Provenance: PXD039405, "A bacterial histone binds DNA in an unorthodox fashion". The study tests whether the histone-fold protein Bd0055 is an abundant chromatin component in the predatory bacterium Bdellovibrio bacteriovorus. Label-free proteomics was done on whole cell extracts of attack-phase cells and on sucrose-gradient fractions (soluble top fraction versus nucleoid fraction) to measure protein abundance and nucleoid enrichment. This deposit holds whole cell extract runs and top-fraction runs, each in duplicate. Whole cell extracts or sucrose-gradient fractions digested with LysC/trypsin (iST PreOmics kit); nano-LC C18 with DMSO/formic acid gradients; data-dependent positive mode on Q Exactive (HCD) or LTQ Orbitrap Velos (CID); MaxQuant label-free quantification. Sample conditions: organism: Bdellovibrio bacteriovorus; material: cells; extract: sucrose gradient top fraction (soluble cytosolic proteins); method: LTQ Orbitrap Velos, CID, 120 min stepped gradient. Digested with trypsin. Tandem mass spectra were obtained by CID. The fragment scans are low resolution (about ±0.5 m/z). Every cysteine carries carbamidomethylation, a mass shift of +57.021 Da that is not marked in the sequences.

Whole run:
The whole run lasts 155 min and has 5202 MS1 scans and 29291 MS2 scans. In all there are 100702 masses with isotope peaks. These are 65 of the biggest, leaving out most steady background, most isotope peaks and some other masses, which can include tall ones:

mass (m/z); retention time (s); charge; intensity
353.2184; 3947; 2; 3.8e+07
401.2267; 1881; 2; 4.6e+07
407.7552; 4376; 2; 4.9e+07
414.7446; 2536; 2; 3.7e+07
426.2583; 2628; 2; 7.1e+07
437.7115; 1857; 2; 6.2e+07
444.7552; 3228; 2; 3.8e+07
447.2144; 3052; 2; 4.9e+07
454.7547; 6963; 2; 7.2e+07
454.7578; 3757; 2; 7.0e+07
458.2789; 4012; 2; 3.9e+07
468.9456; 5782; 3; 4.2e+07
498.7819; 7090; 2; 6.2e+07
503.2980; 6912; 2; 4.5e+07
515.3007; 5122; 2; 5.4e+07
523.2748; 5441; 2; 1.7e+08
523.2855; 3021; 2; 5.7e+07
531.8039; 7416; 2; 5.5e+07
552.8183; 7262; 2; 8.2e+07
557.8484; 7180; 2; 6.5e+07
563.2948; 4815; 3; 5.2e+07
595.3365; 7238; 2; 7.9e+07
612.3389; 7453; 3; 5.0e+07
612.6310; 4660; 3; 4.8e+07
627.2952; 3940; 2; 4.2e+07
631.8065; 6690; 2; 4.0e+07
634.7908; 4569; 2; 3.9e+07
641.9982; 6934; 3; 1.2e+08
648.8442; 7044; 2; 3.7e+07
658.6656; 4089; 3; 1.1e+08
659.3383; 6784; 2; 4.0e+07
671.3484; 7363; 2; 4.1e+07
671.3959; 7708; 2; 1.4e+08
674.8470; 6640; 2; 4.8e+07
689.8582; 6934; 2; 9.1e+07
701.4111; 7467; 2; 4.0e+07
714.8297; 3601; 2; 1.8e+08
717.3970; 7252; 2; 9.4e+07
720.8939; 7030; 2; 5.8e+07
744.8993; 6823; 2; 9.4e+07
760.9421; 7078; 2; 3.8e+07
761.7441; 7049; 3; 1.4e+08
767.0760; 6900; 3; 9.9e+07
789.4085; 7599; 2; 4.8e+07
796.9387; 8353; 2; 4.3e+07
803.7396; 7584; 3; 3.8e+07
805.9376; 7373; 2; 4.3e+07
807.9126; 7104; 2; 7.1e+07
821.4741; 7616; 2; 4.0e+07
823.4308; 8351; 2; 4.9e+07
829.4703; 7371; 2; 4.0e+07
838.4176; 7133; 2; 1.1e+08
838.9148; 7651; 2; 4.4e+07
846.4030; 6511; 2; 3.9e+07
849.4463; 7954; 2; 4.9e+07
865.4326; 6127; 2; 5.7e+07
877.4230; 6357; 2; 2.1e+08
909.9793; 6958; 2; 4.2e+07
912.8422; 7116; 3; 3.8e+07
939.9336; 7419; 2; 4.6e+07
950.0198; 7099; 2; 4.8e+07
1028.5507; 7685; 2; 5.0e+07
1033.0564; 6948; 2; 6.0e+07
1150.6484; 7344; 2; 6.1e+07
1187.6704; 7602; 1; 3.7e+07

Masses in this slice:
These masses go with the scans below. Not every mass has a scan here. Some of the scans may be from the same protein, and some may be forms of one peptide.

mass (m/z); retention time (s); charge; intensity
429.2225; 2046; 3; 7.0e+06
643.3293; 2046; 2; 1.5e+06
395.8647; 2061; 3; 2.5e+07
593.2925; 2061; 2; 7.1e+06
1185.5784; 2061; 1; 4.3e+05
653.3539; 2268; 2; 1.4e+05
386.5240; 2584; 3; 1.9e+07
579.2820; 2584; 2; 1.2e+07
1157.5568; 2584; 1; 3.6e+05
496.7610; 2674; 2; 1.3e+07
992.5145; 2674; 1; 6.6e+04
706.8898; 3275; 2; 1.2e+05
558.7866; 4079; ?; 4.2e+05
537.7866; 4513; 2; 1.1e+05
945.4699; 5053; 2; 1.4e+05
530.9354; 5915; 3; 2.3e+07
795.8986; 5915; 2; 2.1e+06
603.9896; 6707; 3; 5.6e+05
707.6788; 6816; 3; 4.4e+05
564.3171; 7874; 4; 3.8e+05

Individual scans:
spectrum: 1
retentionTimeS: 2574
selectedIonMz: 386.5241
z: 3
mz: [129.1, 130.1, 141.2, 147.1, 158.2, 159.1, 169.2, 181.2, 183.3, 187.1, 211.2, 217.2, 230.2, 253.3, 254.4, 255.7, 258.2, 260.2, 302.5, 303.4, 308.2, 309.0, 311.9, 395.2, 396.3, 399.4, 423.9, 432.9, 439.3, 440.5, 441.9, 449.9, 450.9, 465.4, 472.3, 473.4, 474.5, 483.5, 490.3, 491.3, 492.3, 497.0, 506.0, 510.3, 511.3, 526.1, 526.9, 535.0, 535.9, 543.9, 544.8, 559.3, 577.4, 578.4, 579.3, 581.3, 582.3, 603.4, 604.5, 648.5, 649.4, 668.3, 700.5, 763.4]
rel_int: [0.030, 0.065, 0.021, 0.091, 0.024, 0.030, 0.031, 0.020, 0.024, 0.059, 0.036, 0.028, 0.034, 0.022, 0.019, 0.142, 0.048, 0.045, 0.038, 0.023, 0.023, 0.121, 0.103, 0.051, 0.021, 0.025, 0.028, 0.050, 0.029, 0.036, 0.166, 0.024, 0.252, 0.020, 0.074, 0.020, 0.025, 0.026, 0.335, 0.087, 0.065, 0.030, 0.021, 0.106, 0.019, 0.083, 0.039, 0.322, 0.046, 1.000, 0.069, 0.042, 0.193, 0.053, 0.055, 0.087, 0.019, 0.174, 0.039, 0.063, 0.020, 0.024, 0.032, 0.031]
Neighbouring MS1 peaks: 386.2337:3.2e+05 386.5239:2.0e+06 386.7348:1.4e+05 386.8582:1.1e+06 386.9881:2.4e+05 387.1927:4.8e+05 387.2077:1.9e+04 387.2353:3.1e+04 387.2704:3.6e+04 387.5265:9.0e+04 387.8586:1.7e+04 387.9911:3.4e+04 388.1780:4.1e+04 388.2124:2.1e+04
Shortlist: {"AWHDASETIK": "99%"}
Peaks accounted for:
| m/z | ion |
|---|---|
| 543.9 | y9++ |
| 490.3 | y4 |
| 535.0 | y9-H2O++ |
| 450.9 | y8++ |
| 577.4 | y5 |
| 441.9 | y8-H2O++ |
| 255.7 | b4++ |
| 510.3 | b4 |
| 147.1 | y1 |
| 491.3 | y4 iso1 |
| 581.3 | b5 |
| 472.3 | y4-H2O |
| 648.5 | y6 |
| 578.4 | y5 iso1 |
| 395.2 | b3 |
| 258.2 | b2 |
| 260.2 | y2 |
| 230.2 | a2 |
| 763.4 | y7 |
| 159.1 | imm(W) |
| 129.1 | y1-H2O |
| 668.3 | b6 |
| 649.4 | y6 iso1 |
| 473.4 | y4-H2O iso1 |
| 511.3 | b4 iso1 |
| 582.3 | b5 iso1 |

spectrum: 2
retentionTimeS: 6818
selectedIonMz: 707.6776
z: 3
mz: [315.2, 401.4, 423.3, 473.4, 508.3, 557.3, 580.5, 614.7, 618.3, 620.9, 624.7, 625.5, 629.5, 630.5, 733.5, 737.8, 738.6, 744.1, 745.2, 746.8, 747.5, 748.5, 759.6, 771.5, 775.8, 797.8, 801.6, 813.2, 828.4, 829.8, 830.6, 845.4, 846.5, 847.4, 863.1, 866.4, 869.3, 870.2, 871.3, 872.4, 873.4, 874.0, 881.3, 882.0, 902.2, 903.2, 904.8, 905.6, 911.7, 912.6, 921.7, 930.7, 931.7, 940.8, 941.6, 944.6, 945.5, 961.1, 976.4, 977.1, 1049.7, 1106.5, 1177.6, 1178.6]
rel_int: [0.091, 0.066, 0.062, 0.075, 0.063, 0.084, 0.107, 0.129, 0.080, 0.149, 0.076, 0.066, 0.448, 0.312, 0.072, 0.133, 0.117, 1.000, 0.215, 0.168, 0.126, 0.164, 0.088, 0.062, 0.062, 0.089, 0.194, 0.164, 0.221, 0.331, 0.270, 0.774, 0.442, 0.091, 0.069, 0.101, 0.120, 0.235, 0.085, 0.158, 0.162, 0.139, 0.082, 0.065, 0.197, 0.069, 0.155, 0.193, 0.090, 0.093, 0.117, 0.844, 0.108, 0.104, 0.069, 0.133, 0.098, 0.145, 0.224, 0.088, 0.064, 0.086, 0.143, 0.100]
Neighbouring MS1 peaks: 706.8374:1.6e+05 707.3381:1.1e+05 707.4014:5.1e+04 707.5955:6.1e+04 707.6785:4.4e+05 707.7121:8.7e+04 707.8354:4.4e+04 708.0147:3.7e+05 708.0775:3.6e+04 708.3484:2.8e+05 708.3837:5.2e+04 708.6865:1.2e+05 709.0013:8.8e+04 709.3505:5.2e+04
Shortlist: unknown

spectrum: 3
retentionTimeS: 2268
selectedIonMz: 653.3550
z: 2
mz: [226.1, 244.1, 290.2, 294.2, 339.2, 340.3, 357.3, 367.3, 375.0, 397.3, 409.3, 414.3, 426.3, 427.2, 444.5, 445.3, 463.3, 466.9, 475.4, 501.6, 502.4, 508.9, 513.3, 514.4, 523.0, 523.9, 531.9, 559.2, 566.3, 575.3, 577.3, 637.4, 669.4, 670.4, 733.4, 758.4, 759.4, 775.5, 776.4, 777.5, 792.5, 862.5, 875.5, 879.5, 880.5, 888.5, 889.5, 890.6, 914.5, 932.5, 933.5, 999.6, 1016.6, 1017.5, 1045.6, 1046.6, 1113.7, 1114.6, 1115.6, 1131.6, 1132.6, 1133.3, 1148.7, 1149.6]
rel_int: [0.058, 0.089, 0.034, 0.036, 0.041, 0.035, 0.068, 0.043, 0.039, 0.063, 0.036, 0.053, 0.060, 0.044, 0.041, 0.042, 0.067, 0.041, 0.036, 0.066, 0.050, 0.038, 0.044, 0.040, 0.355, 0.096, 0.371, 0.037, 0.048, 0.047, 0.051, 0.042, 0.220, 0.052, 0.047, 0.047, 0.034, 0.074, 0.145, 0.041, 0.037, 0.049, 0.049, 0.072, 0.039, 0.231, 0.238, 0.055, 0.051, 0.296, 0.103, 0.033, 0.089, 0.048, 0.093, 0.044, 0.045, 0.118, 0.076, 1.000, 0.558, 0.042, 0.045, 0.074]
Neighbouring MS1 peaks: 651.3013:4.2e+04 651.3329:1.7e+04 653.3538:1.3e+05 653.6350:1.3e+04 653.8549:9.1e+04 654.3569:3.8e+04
Shortlist: {"NEIGVRPLHDR": "99%"}
Peaks accounted for:
| m/z | ion |
|---|---|
| 1131.6 | b10 |
| 1132.6 | b10 iso1 |
| 531.9 | y9++ |
| 523.0 | y9-H2O++ |
| 932.5 | y8-NH3 |
| 669.4 | b6 |
| 776.4 | y6-NH3 |
| 1114.6 | b10-NH3 |
| 933.5 | y8-NH3 iso1 |
| 1045.6 | y9-NH3 |
| 244.1 | b2 |
| 1016.6 | b9 |
| 1115.6 | b10-NH3 iso1 |
| 775.5 | y6-H2O |
| 879.5 | b8 |
| 226.1 | b2-H2O |
| 414.3 | b4 |
| 670.4 | b6 iso1 |
| 875.5 | y7-NH3 |
| 862.5 | b8-NH3 |
| 1017.5 | b9 iso1 |
| 1113.7 | b10-H2O |
| 1046.6 | y9-NH3 iso1 |
| 427.2 | y3 |
| 513.3 | b5 |
| 637.4 | y5 |
| 777.5 | y6-NH3 iso1 |
| 339.2 | b3-H2O |
| 880.5 | b8 iso1 |
| 475.4 | y8++ |
| 409.3 | y3-H2O |
| 290.2 | y2 |
| 999.6 | b9-NH3 |

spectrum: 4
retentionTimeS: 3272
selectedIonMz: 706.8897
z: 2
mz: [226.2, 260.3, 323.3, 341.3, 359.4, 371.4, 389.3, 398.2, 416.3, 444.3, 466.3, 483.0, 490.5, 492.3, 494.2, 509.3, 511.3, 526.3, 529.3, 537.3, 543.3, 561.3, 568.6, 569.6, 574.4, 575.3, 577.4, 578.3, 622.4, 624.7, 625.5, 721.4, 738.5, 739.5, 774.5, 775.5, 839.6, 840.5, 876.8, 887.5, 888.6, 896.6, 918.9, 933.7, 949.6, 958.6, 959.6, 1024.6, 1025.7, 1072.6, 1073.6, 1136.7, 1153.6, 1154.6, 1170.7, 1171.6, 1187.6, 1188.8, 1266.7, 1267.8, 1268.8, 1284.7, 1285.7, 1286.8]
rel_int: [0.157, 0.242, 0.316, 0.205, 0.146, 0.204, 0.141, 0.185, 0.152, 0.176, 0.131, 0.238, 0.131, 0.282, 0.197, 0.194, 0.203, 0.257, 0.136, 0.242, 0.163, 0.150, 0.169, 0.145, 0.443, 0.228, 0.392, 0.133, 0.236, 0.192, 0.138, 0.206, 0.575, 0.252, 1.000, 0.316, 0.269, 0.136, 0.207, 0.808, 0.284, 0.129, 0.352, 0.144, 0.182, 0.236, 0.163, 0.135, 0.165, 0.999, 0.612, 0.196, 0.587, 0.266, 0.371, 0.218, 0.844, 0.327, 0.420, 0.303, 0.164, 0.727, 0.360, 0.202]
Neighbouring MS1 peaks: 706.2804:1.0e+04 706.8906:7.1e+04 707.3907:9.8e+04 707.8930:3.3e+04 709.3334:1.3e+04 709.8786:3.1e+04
Shortlist: {"KPDNALVTGQELK": "99%"}
Peaks accounted for:
| m/z | ion |
|---|---|
| 774.5 | y7 |
| 1072.6 | y10 |
| 1187.6 | y11 |
| 887.5 | y8 |
| 1284.7 | y12 |
| 1073.6 | y10 iso1 |
| 1153.6 | b11 |
| 738.5 | b7 |
| 574.4 | y5 |
| 1266.7 | b12 |
| 577.4 | b11++ |
| 1170.7 | y11-NH3 |
| 1285.7 | y12 iso1 |
| 1188.8 | y11 iso1 |
| 775.5 | y7 iso1 |
| 323.3 | b3-H2O |
| 1267.8 | b12 iso1 |
| 888.6 | y8 iso1 |
| 839.6 | b8 |
| 1154.6 | b11 iso1 |
| 526.3 | b5 |
| 739.5 | b7 iso1 |
| 260.3 | y2 |
| 958.6 | y9 |
| 622.4 | b6-NH3 |
| 1171.6 | y11-NH3 iso1 |
| 721.4 | b7-NH3 |
| 341.3 | b3 |
| 1136.7 | b11-NH3 |
| 509.3 | b5-NH3 |
| 444.3 | y8++ |
| 959.6 | y9 iso1 |
| 226.2 | b2 |
| 389.3 | y3 |
| 840.5 | b8 iso1 |
| 1024.6 | b10 |
| 896.6 | b9 |

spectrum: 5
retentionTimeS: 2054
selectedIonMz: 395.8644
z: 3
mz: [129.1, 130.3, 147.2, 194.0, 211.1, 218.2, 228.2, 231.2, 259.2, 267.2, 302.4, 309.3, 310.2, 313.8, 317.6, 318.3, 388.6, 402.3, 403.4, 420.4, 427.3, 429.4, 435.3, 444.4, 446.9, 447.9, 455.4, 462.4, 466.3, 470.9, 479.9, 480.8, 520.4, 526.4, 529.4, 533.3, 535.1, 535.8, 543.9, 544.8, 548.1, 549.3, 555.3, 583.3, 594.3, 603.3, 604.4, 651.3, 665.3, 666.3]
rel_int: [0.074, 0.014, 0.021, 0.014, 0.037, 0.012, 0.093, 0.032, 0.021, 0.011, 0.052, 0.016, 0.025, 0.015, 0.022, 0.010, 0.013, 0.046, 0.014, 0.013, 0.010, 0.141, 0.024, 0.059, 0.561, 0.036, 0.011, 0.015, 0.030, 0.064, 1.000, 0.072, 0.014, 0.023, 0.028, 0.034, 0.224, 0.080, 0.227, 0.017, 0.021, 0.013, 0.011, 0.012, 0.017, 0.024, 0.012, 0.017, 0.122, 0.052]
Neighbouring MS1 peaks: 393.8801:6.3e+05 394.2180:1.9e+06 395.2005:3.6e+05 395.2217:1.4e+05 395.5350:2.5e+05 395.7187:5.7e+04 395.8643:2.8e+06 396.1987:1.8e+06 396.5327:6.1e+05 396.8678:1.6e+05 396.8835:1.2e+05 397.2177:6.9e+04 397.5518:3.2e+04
Shortlist: {"VQAFHHGDFK": "99%"}
Peaks accounted for:
| m/z | ion |
|---|---|
| 479.9 | y8++ |
| 446.9 | b8++ |
| 543.9 | y9++ |
| 535.1 | y9-H2O++ |
| 429.4 | b4-NH3 |
| 228.2 | b2 |
| 129.1 | y1-H2O |
| 444.4 | y7++ |
| 302.4 | y5++ |
| 211.1 | b2-NH3 |
| 466.3 | y4 |
| 603.3 | y5 |
| 147.2 | y1 |
| 604.4 | y5 iso1 |

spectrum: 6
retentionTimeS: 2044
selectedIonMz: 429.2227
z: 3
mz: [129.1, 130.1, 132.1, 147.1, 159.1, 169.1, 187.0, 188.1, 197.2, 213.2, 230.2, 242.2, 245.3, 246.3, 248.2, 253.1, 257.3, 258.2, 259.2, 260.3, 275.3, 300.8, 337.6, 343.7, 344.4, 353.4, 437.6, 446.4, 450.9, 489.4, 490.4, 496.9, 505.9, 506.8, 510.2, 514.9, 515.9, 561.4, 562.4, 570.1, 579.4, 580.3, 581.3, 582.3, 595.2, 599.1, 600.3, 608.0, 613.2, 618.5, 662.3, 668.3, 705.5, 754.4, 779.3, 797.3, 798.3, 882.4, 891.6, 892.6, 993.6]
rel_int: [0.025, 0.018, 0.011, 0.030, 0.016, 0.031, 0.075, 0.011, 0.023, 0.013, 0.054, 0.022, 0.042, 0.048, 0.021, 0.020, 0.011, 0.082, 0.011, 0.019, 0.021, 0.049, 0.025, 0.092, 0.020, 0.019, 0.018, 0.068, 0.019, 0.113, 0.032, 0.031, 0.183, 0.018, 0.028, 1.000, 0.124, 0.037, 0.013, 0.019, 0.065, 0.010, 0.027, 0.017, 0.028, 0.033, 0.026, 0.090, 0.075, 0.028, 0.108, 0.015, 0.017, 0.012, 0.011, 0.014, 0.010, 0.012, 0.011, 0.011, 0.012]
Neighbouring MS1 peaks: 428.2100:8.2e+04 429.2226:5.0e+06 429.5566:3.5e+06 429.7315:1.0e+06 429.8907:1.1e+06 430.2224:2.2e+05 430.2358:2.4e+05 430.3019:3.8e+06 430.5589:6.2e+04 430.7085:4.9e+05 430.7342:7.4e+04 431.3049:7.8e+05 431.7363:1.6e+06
Compared with scan 1, this peptide measures about 128.10 Da heavier. Shared peaks include that scan's b2, b4, b5, b6 and y1. Shifted by that mass, divided by the ion's charge: that scan's y4 to 618.5 (y5 here), y5 to 705.5 (y6 here), y8++ to 514.9 (y9++ here), y9++ to 608.0 (y10++ here).
Shortlist: {"AWHDASETIKK": "99%"}
Peaks accounted for:
| m/z | ion |
|---|---|
| 514.9 | y9++ |
| 505.9 | y9-H2O++ |
| 489.4 | y4 |
| 343.7 | y9+++ |
| 608.0 | y10++ |
| 258.2 | b2 |
| 446.4 | y8++ |
| 230.2 | a2 |
| 300.8 | y5-H2O++ |
| 245.3 | y4++ |
| 561.4 | b10-H2O++ |
| 490.4 | y4 iso1 |
| 147.1 | y1 |
| 618.5 | y5 |
| 510.2 | b4 |
| 581.3 | b5 |
| 129.1 | y1-H2O |
| 275.3 | y2 |
| 705.5 | y6 |
| 668.3 | b6 |
| 797.3 | b7 |

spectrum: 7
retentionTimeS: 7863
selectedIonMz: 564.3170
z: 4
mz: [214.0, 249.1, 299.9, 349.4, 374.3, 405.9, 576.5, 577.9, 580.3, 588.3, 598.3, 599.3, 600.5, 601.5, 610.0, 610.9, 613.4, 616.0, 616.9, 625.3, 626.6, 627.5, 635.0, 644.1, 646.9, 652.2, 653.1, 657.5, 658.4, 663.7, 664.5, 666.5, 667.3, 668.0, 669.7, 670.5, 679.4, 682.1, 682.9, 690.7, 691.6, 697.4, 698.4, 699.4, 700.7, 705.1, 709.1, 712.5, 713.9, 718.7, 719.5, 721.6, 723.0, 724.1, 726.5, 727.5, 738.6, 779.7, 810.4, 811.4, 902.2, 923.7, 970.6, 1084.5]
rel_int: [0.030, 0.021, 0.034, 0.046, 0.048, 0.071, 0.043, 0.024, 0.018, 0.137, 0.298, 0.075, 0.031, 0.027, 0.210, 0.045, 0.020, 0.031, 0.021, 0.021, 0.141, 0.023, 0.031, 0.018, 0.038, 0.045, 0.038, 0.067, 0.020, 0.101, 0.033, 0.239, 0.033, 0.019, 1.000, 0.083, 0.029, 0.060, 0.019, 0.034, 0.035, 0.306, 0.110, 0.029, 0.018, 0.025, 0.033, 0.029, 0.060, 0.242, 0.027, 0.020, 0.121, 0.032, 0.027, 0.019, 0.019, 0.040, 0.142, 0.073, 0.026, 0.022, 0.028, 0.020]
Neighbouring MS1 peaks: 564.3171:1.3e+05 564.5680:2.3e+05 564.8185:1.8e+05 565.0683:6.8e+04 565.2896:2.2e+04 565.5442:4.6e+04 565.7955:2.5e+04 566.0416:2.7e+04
Shortlist: unassigned

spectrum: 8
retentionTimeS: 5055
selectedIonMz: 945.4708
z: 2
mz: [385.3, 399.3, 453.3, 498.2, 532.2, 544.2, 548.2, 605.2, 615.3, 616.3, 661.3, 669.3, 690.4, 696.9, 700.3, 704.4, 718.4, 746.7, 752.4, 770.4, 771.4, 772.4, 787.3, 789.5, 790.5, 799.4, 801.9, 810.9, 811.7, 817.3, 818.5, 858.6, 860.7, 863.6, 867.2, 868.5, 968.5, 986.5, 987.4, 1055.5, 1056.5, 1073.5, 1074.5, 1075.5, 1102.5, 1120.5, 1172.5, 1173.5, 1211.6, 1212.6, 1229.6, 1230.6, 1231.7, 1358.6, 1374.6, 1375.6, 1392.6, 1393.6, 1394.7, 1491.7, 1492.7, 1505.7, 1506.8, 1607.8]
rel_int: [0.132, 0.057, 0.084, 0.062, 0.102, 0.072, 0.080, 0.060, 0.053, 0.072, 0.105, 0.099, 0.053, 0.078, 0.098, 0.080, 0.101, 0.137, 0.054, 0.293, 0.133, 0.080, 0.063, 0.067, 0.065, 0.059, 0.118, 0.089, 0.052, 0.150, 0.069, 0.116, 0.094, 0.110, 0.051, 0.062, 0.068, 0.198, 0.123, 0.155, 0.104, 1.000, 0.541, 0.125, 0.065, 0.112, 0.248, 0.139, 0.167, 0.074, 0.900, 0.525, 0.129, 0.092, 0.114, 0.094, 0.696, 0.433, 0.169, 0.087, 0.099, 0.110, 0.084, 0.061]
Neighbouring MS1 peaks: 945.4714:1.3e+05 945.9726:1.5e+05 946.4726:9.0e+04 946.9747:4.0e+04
Shortlist: {"IGVEVYGVSTDTHFTHK": "50%", "LGVEVYGVSTDTHFTHK": "50%"}
Peaks accounted for (best match):
| m/z | ion |
|---|---|
| 1073.5 | y9 |
| 1229.6 | y11 |
| 1392.6 | y12 |
| 1074.5 | y9 iso1 |
| 1230.6 | y11 iso1 |
| 1393.6 | y12 iso1 |
| 770.4 | y6 |
| 1172.5 | y10 |
| 986.5 | y8 |
| 1211.6 | y11-H2O |
| 1055.5 | y9-H2O |
| 817.3 | b8 |
| 1173.5 | y10 iso1 |
| 746.7 | y13++ |
| 771.4 | y6 iso1 |
| 385.3 | y3 |
| 987.4 | y8 iso1 |
| 801.9 | y14-H2O++ |
| 1374.6 | y12-H2O |
| 1120.5 | b11 |
| 1505.7 | b14 |
| 661.3 | b6 |
| 532.2 | y4 |
| 718.4 | b7 |
| 1492.7 | y13 iso1 |
| 669.3 | y5 |
| 700.3 | b7-H2O |
| 860.7 | y15++ |
| 1358.6 | b13 |
| 810.9 | y14++ |
| 1491.7 | y13 |
| 1506.8 | b14 iso1 |
| 696.9 | y12++ |
| 818.5 | b8 iso1 |
| 968.5 | y8-H2O |
| 789.5 | a8 |
| 1102.5 | b11-H2O |
| 868.5 | y7-NH3 |
| 498.2 | b5 |
| 799.4 | b8-H2O |
| 399.3 | b4 |
| 752.4 | y6-H2O |
| 690.4 | a7 |
| 615.3 | y11++ |

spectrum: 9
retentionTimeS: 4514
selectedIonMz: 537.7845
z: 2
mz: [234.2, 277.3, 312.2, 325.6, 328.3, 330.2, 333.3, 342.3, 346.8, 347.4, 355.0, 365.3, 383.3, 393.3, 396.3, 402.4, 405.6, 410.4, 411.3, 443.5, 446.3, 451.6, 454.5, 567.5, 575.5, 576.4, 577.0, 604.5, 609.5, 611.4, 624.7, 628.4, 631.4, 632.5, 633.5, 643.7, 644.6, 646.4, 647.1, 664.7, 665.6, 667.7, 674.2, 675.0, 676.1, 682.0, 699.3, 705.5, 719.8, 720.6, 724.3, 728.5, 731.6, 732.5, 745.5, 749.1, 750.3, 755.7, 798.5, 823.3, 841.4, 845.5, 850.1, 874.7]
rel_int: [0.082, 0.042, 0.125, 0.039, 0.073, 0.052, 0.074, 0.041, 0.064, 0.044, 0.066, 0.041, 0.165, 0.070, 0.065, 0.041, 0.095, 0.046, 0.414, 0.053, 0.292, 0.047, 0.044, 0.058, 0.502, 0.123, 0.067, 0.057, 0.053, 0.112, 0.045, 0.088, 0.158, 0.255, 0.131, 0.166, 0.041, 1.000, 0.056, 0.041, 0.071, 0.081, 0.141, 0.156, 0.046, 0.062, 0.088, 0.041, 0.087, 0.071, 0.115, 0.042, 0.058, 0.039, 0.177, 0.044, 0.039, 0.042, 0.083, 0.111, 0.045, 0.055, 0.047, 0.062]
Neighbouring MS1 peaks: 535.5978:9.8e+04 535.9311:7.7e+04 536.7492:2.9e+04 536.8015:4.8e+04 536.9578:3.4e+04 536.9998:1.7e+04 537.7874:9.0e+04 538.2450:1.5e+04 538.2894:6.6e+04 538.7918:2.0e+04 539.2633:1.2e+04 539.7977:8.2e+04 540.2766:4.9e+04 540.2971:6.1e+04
Shortlist: {"EAEVAELVSK": "90%"}
Peaks accounted for:
| m/z | ion |
|---|---|
| 646.4 | y6 |
| 575.5 | y5 |
| 411.3 | b4-H2O |
| 446.3 | y4 |
| 745.5 | y7 |
| 312.2 | b3-H2O |
| 576.4 | y5 iso1 |
| 724.3 | b7-H2O |
| 611.4 | b6-H2O |
| 628.4 | y6-H2O |
| 234.2 | y2 |
| 333.3 | y3 |
| 330.2 | b3 |
| 841.4 | b8 |
| 728.5 | y7-NH3 |

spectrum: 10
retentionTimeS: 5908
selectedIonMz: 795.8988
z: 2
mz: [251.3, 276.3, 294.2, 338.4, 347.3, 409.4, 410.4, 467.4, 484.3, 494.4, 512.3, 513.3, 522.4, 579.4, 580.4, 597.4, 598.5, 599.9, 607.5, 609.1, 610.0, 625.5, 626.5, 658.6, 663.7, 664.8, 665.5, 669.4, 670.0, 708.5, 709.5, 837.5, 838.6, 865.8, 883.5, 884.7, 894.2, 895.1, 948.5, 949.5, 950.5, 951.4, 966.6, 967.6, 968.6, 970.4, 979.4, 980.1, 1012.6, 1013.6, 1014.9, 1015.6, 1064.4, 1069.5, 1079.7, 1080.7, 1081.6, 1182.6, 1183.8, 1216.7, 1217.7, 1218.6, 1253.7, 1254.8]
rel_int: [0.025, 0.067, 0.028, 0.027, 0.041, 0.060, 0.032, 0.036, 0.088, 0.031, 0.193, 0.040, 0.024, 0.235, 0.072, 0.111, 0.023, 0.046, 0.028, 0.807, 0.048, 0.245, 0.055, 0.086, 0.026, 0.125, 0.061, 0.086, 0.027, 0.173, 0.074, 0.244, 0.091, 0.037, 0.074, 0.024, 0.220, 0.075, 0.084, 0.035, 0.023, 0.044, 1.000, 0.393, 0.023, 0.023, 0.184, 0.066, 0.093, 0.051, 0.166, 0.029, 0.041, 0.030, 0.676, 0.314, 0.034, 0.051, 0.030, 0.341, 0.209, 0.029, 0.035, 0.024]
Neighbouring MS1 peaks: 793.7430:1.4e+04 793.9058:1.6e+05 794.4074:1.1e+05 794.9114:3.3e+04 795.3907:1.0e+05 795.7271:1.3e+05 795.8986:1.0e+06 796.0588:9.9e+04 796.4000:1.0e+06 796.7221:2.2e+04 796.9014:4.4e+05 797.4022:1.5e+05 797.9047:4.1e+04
Shortlist: {"AFGVHIEEEGLAYR": "99%"}
Peaks accounted for:
| m/z | ion |
|---|---|
| 966.6 | y8 |
| 609.1 | y10++ |
| 1079.7 | y9 |
| 967.6 | y8 iso1 |
| 1216.7 | y10 |
| 1080.7 | y9 iso1 |
| 625.5 | b6 |
| 837.5 | y7 |
| 579.4 | y5 |
| 1217.7 | y10 iso1 |
| 512.3 | b5 |
| 708.5 | y6 |
| 597.4 | a6 |
| 1012.6 | b9 |
| 838.6 | y7 iso1 |
| 484.3 | a5 |
| 658.6 | y11++ |
| 948.5 | y8-H2O |
| 883.5 | b8 |
| 709.5 | y6 iso1 |
| 580.4 | y5 iso1 |
| 276.3 | b3 |
| 409.4 | y3 |
| 626.5 | b6 iso1 |
| 1013.6 | b9 iso1 |
| 1182.6 | b11 |
| 347.3 | a4 |
| 513.3 | b5 iso1 |
| 1253.7 | b12 |
| 494.4 | b5-H2O |
| 1183.8 | b11 iso1 |
| 1069.5 | b10 |
| 607.5 | b6-H2O |
| 338.4 | y2 |
| 522.4 | y4 |
| 1254.8 | b12 iso1 |

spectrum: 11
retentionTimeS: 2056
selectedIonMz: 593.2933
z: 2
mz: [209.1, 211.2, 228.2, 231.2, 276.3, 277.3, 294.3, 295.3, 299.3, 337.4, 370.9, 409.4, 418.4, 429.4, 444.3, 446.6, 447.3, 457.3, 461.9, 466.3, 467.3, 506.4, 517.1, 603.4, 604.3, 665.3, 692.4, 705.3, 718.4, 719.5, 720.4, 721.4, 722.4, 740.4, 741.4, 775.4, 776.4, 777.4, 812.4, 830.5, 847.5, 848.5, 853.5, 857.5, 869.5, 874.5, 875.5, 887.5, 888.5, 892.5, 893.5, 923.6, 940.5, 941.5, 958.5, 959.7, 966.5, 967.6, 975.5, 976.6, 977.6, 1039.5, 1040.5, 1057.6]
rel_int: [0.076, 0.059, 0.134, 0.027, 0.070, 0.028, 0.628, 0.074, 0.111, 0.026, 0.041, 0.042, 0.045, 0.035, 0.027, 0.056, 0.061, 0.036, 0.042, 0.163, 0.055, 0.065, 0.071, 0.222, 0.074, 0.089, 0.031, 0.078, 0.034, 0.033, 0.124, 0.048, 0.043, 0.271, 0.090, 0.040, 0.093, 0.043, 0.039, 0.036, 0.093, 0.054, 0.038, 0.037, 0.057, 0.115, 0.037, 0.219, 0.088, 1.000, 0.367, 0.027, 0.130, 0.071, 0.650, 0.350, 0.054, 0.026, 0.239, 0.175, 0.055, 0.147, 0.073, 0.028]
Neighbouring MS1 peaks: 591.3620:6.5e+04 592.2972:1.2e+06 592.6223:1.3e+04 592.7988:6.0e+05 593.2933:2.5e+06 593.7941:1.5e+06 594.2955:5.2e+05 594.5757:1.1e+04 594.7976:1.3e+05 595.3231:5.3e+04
The same neutral mass as scan 5, at another charge and at about the same time. The peaks in common include that scan's b2, y4, y5 and y7++.
Shortlist: {"VQAFHHGDFK": "99%"}
Peaks accounted for:
| m/z | ion |
|---|---|
| 892.5 | b8 |
| 958.5 | y8 |
| 294.3 | y2 |
| 893.5 | b8 iso1 |
| 959.7 | y8 iso1 |
| 740.4 | y6 |
| 603.4 | y5 |
| 887.5 | y7 |
| 466.3 | y4 |
| 1039.5 | b9 |
| 228.2 | b2 |
| 940.5 | y8-H2O |
| 720.4 | b6 |
| 874.5 | b8-H2O |
| 299.3 | b3 |
| 741.4 | y6 iso1 |
| 888.5 | y7 iso1 |
| 604.3 | y5 iso1 |
| 1040.5 | b9 iso1 |
| 276.3 | y2-H2O |
| 211.2 | b2-NH3 |
| 869.5 | y7-H2O |
| 467.3 | y4 iso1 |
| 721.4 | b6 iso1 |
| 777.4 | b7 |
| 409.4 | y3 |
| 429.4 | b4-NH3 |
| 692.4 | a6 |
| 444.3 | y7++ |

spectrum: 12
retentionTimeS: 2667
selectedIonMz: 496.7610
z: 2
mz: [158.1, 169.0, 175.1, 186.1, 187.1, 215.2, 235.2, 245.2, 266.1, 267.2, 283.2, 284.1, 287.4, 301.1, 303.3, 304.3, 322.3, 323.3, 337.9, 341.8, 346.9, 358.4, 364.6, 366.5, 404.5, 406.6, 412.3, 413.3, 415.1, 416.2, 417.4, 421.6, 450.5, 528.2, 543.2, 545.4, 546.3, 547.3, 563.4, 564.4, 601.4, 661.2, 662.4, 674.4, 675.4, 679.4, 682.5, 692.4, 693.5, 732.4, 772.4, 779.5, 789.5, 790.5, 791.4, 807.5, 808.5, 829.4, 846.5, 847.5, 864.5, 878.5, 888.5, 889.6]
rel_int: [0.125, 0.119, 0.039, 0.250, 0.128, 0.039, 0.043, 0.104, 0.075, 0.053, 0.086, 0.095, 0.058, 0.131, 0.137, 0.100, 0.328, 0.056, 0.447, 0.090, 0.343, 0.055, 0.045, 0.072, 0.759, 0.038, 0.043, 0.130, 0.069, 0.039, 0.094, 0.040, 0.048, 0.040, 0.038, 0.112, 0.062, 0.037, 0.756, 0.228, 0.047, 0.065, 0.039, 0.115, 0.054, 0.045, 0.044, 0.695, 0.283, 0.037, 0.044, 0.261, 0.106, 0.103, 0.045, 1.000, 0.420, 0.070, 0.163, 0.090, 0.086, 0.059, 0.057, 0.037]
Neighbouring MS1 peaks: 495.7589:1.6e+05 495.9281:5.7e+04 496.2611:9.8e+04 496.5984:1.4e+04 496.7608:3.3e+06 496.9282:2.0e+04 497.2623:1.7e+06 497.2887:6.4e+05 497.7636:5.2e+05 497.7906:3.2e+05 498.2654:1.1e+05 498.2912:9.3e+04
Shortlist: {"NADELFRK": "99%"}
Peaks accounted for:
| m/z | ion |
|---|---|
| 807.5 | y6 |
| 404.5 | y6++ |
| 563.4 | y4 |
| 692.4 | y5 |
| 808.5 | y6 iso1 |
| 346.9 | y5++ |
| 693.5 | y5 iso1 |
| 186.1 | b2 |
| 564.4 | y4 iso1 |
| 846.5 | b7 |
| 303.3 | y2 |
| 301.1 | b3 |
| 413.3 | b4-NH3 |
| 158.1 | a2 |
| 169.0 | b2-NH3 |
| 674.4 | y5-H2O |
| 545.4 | y4-H2O |
| 789.5 | y6-H2O |
| 284.1 | b3-NH3 |
| 847.5 | b7 iso1 |
| 283.2 | b3-H2O |
| 829.4 | b7-NH3 |
| 878.5 | y7 |
| 450.5 | y3 |
| 412.3 | b4-H2O |
| 543.2 | b5 |

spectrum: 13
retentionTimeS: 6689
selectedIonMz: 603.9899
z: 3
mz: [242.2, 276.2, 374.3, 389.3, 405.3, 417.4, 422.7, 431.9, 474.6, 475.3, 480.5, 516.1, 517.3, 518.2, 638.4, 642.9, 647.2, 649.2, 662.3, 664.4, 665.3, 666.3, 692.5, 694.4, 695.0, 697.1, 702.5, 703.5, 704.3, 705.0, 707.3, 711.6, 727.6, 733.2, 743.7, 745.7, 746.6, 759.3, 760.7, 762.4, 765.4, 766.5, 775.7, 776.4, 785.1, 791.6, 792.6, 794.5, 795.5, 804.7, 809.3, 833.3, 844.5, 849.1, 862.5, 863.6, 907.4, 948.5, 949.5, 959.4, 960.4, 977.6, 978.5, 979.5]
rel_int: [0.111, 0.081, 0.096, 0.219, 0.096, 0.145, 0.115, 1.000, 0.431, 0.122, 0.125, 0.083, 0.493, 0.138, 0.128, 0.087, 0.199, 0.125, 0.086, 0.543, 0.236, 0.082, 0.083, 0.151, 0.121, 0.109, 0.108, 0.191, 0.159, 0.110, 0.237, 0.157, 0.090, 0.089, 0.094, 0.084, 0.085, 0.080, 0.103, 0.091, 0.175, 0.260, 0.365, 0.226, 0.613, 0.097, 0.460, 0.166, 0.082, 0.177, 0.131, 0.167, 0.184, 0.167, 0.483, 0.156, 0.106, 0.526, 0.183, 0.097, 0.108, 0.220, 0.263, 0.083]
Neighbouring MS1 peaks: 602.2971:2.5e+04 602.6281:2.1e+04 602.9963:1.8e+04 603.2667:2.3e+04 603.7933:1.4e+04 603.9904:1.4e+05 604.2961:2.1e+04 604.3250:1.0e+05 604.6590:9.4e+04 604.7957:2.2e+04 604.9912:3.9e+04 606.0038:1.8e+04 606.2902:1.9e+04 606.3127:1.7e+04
Shortlist: {"IKYPM(ox)LADPTFQLTR": "99%"}
Peaks accounted for:
| m/z | ion |
|---|---|
| 431.9 | y7++ |
| 785.1 | y13++ |
| 664.4 | y5 |
| 948.5 | b8 |
| 517.3 | y4 |
| 862.5 | y7 |
| 474.6 | b8++ |
| 665.3 | y5 iso1 |
| 389.3 | y3 |
| 703.5 | y12++ |
| 949.5 | b8 iso1 |
| 765.4 | y6 |
| 849.1 | y14++ |
| 711.6 | b12++ |
| 863.6 | y7 iso1 |
| 417.4 | b7++ |
| 518.2 | y4 iso1 |
| 242.2 | b2 |
| 702.5 | b12-H2O++ |
| 405.3 | b3 |
| 762.4 | b6 |
| 276.2 | y2 |

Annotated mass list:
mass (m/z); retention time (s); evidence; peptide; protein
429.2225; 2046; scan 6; AWHDASETIKK; ahpC
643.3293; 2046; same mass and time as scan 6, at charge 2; AWHDASETIKK; ahpC
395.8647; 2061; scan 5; VQAFHHGDFK; ahpC
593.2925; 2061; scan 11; VQAFHHGDFK; ahpC
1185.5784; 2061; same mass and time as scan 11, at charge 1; VQAFHHGDFK; ahpC
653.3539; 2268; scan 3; NEIGVRPLHDR; groES
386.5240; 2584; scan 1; AWHDASETIK; ahpC
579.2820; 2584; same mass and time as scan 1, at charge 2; AWHDASETIK; ahpC
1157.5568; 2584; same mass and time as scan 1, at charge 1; AWHDASETIK; ahpC
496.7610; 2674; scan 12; NADELFRK; ahpC
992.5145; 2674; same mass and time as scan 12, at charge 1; NADELFRK; ahpC
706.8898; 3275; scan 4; KPDNALVTGQELK; Lipoprotein (Q6MMN2)
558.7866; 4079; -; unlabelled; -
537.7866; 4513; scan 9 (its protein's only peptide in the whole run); EAEVAELVSK; Putative transcriptional regulator, LuxR family (Q6MM22) (rests on one peptide)
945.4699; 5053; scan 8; IGVEVYGVSTDTHFTHK (I or L uncertain); ahpC
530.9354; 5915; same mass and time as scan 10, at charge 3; AFGVHIEEEGLAYR; ahpC
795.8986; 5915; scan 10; AFGVHIEEEGLAYR; ahpC
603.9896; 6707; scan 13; IKYPM(ox)LADPTFQLTR; ahpC
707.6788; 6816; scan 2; unlabelled; -
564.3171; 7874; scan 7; unlabelled; -

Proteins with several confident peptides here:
- Scans 1, 5, 6, 8, 10, 11, 12 and 13: 7 peptides of Alkyl hydroperoxide reductase C (ahpC, Q6MK92). These scans cover residues 14-23, 65-121 and 145-152 of its 188 residues.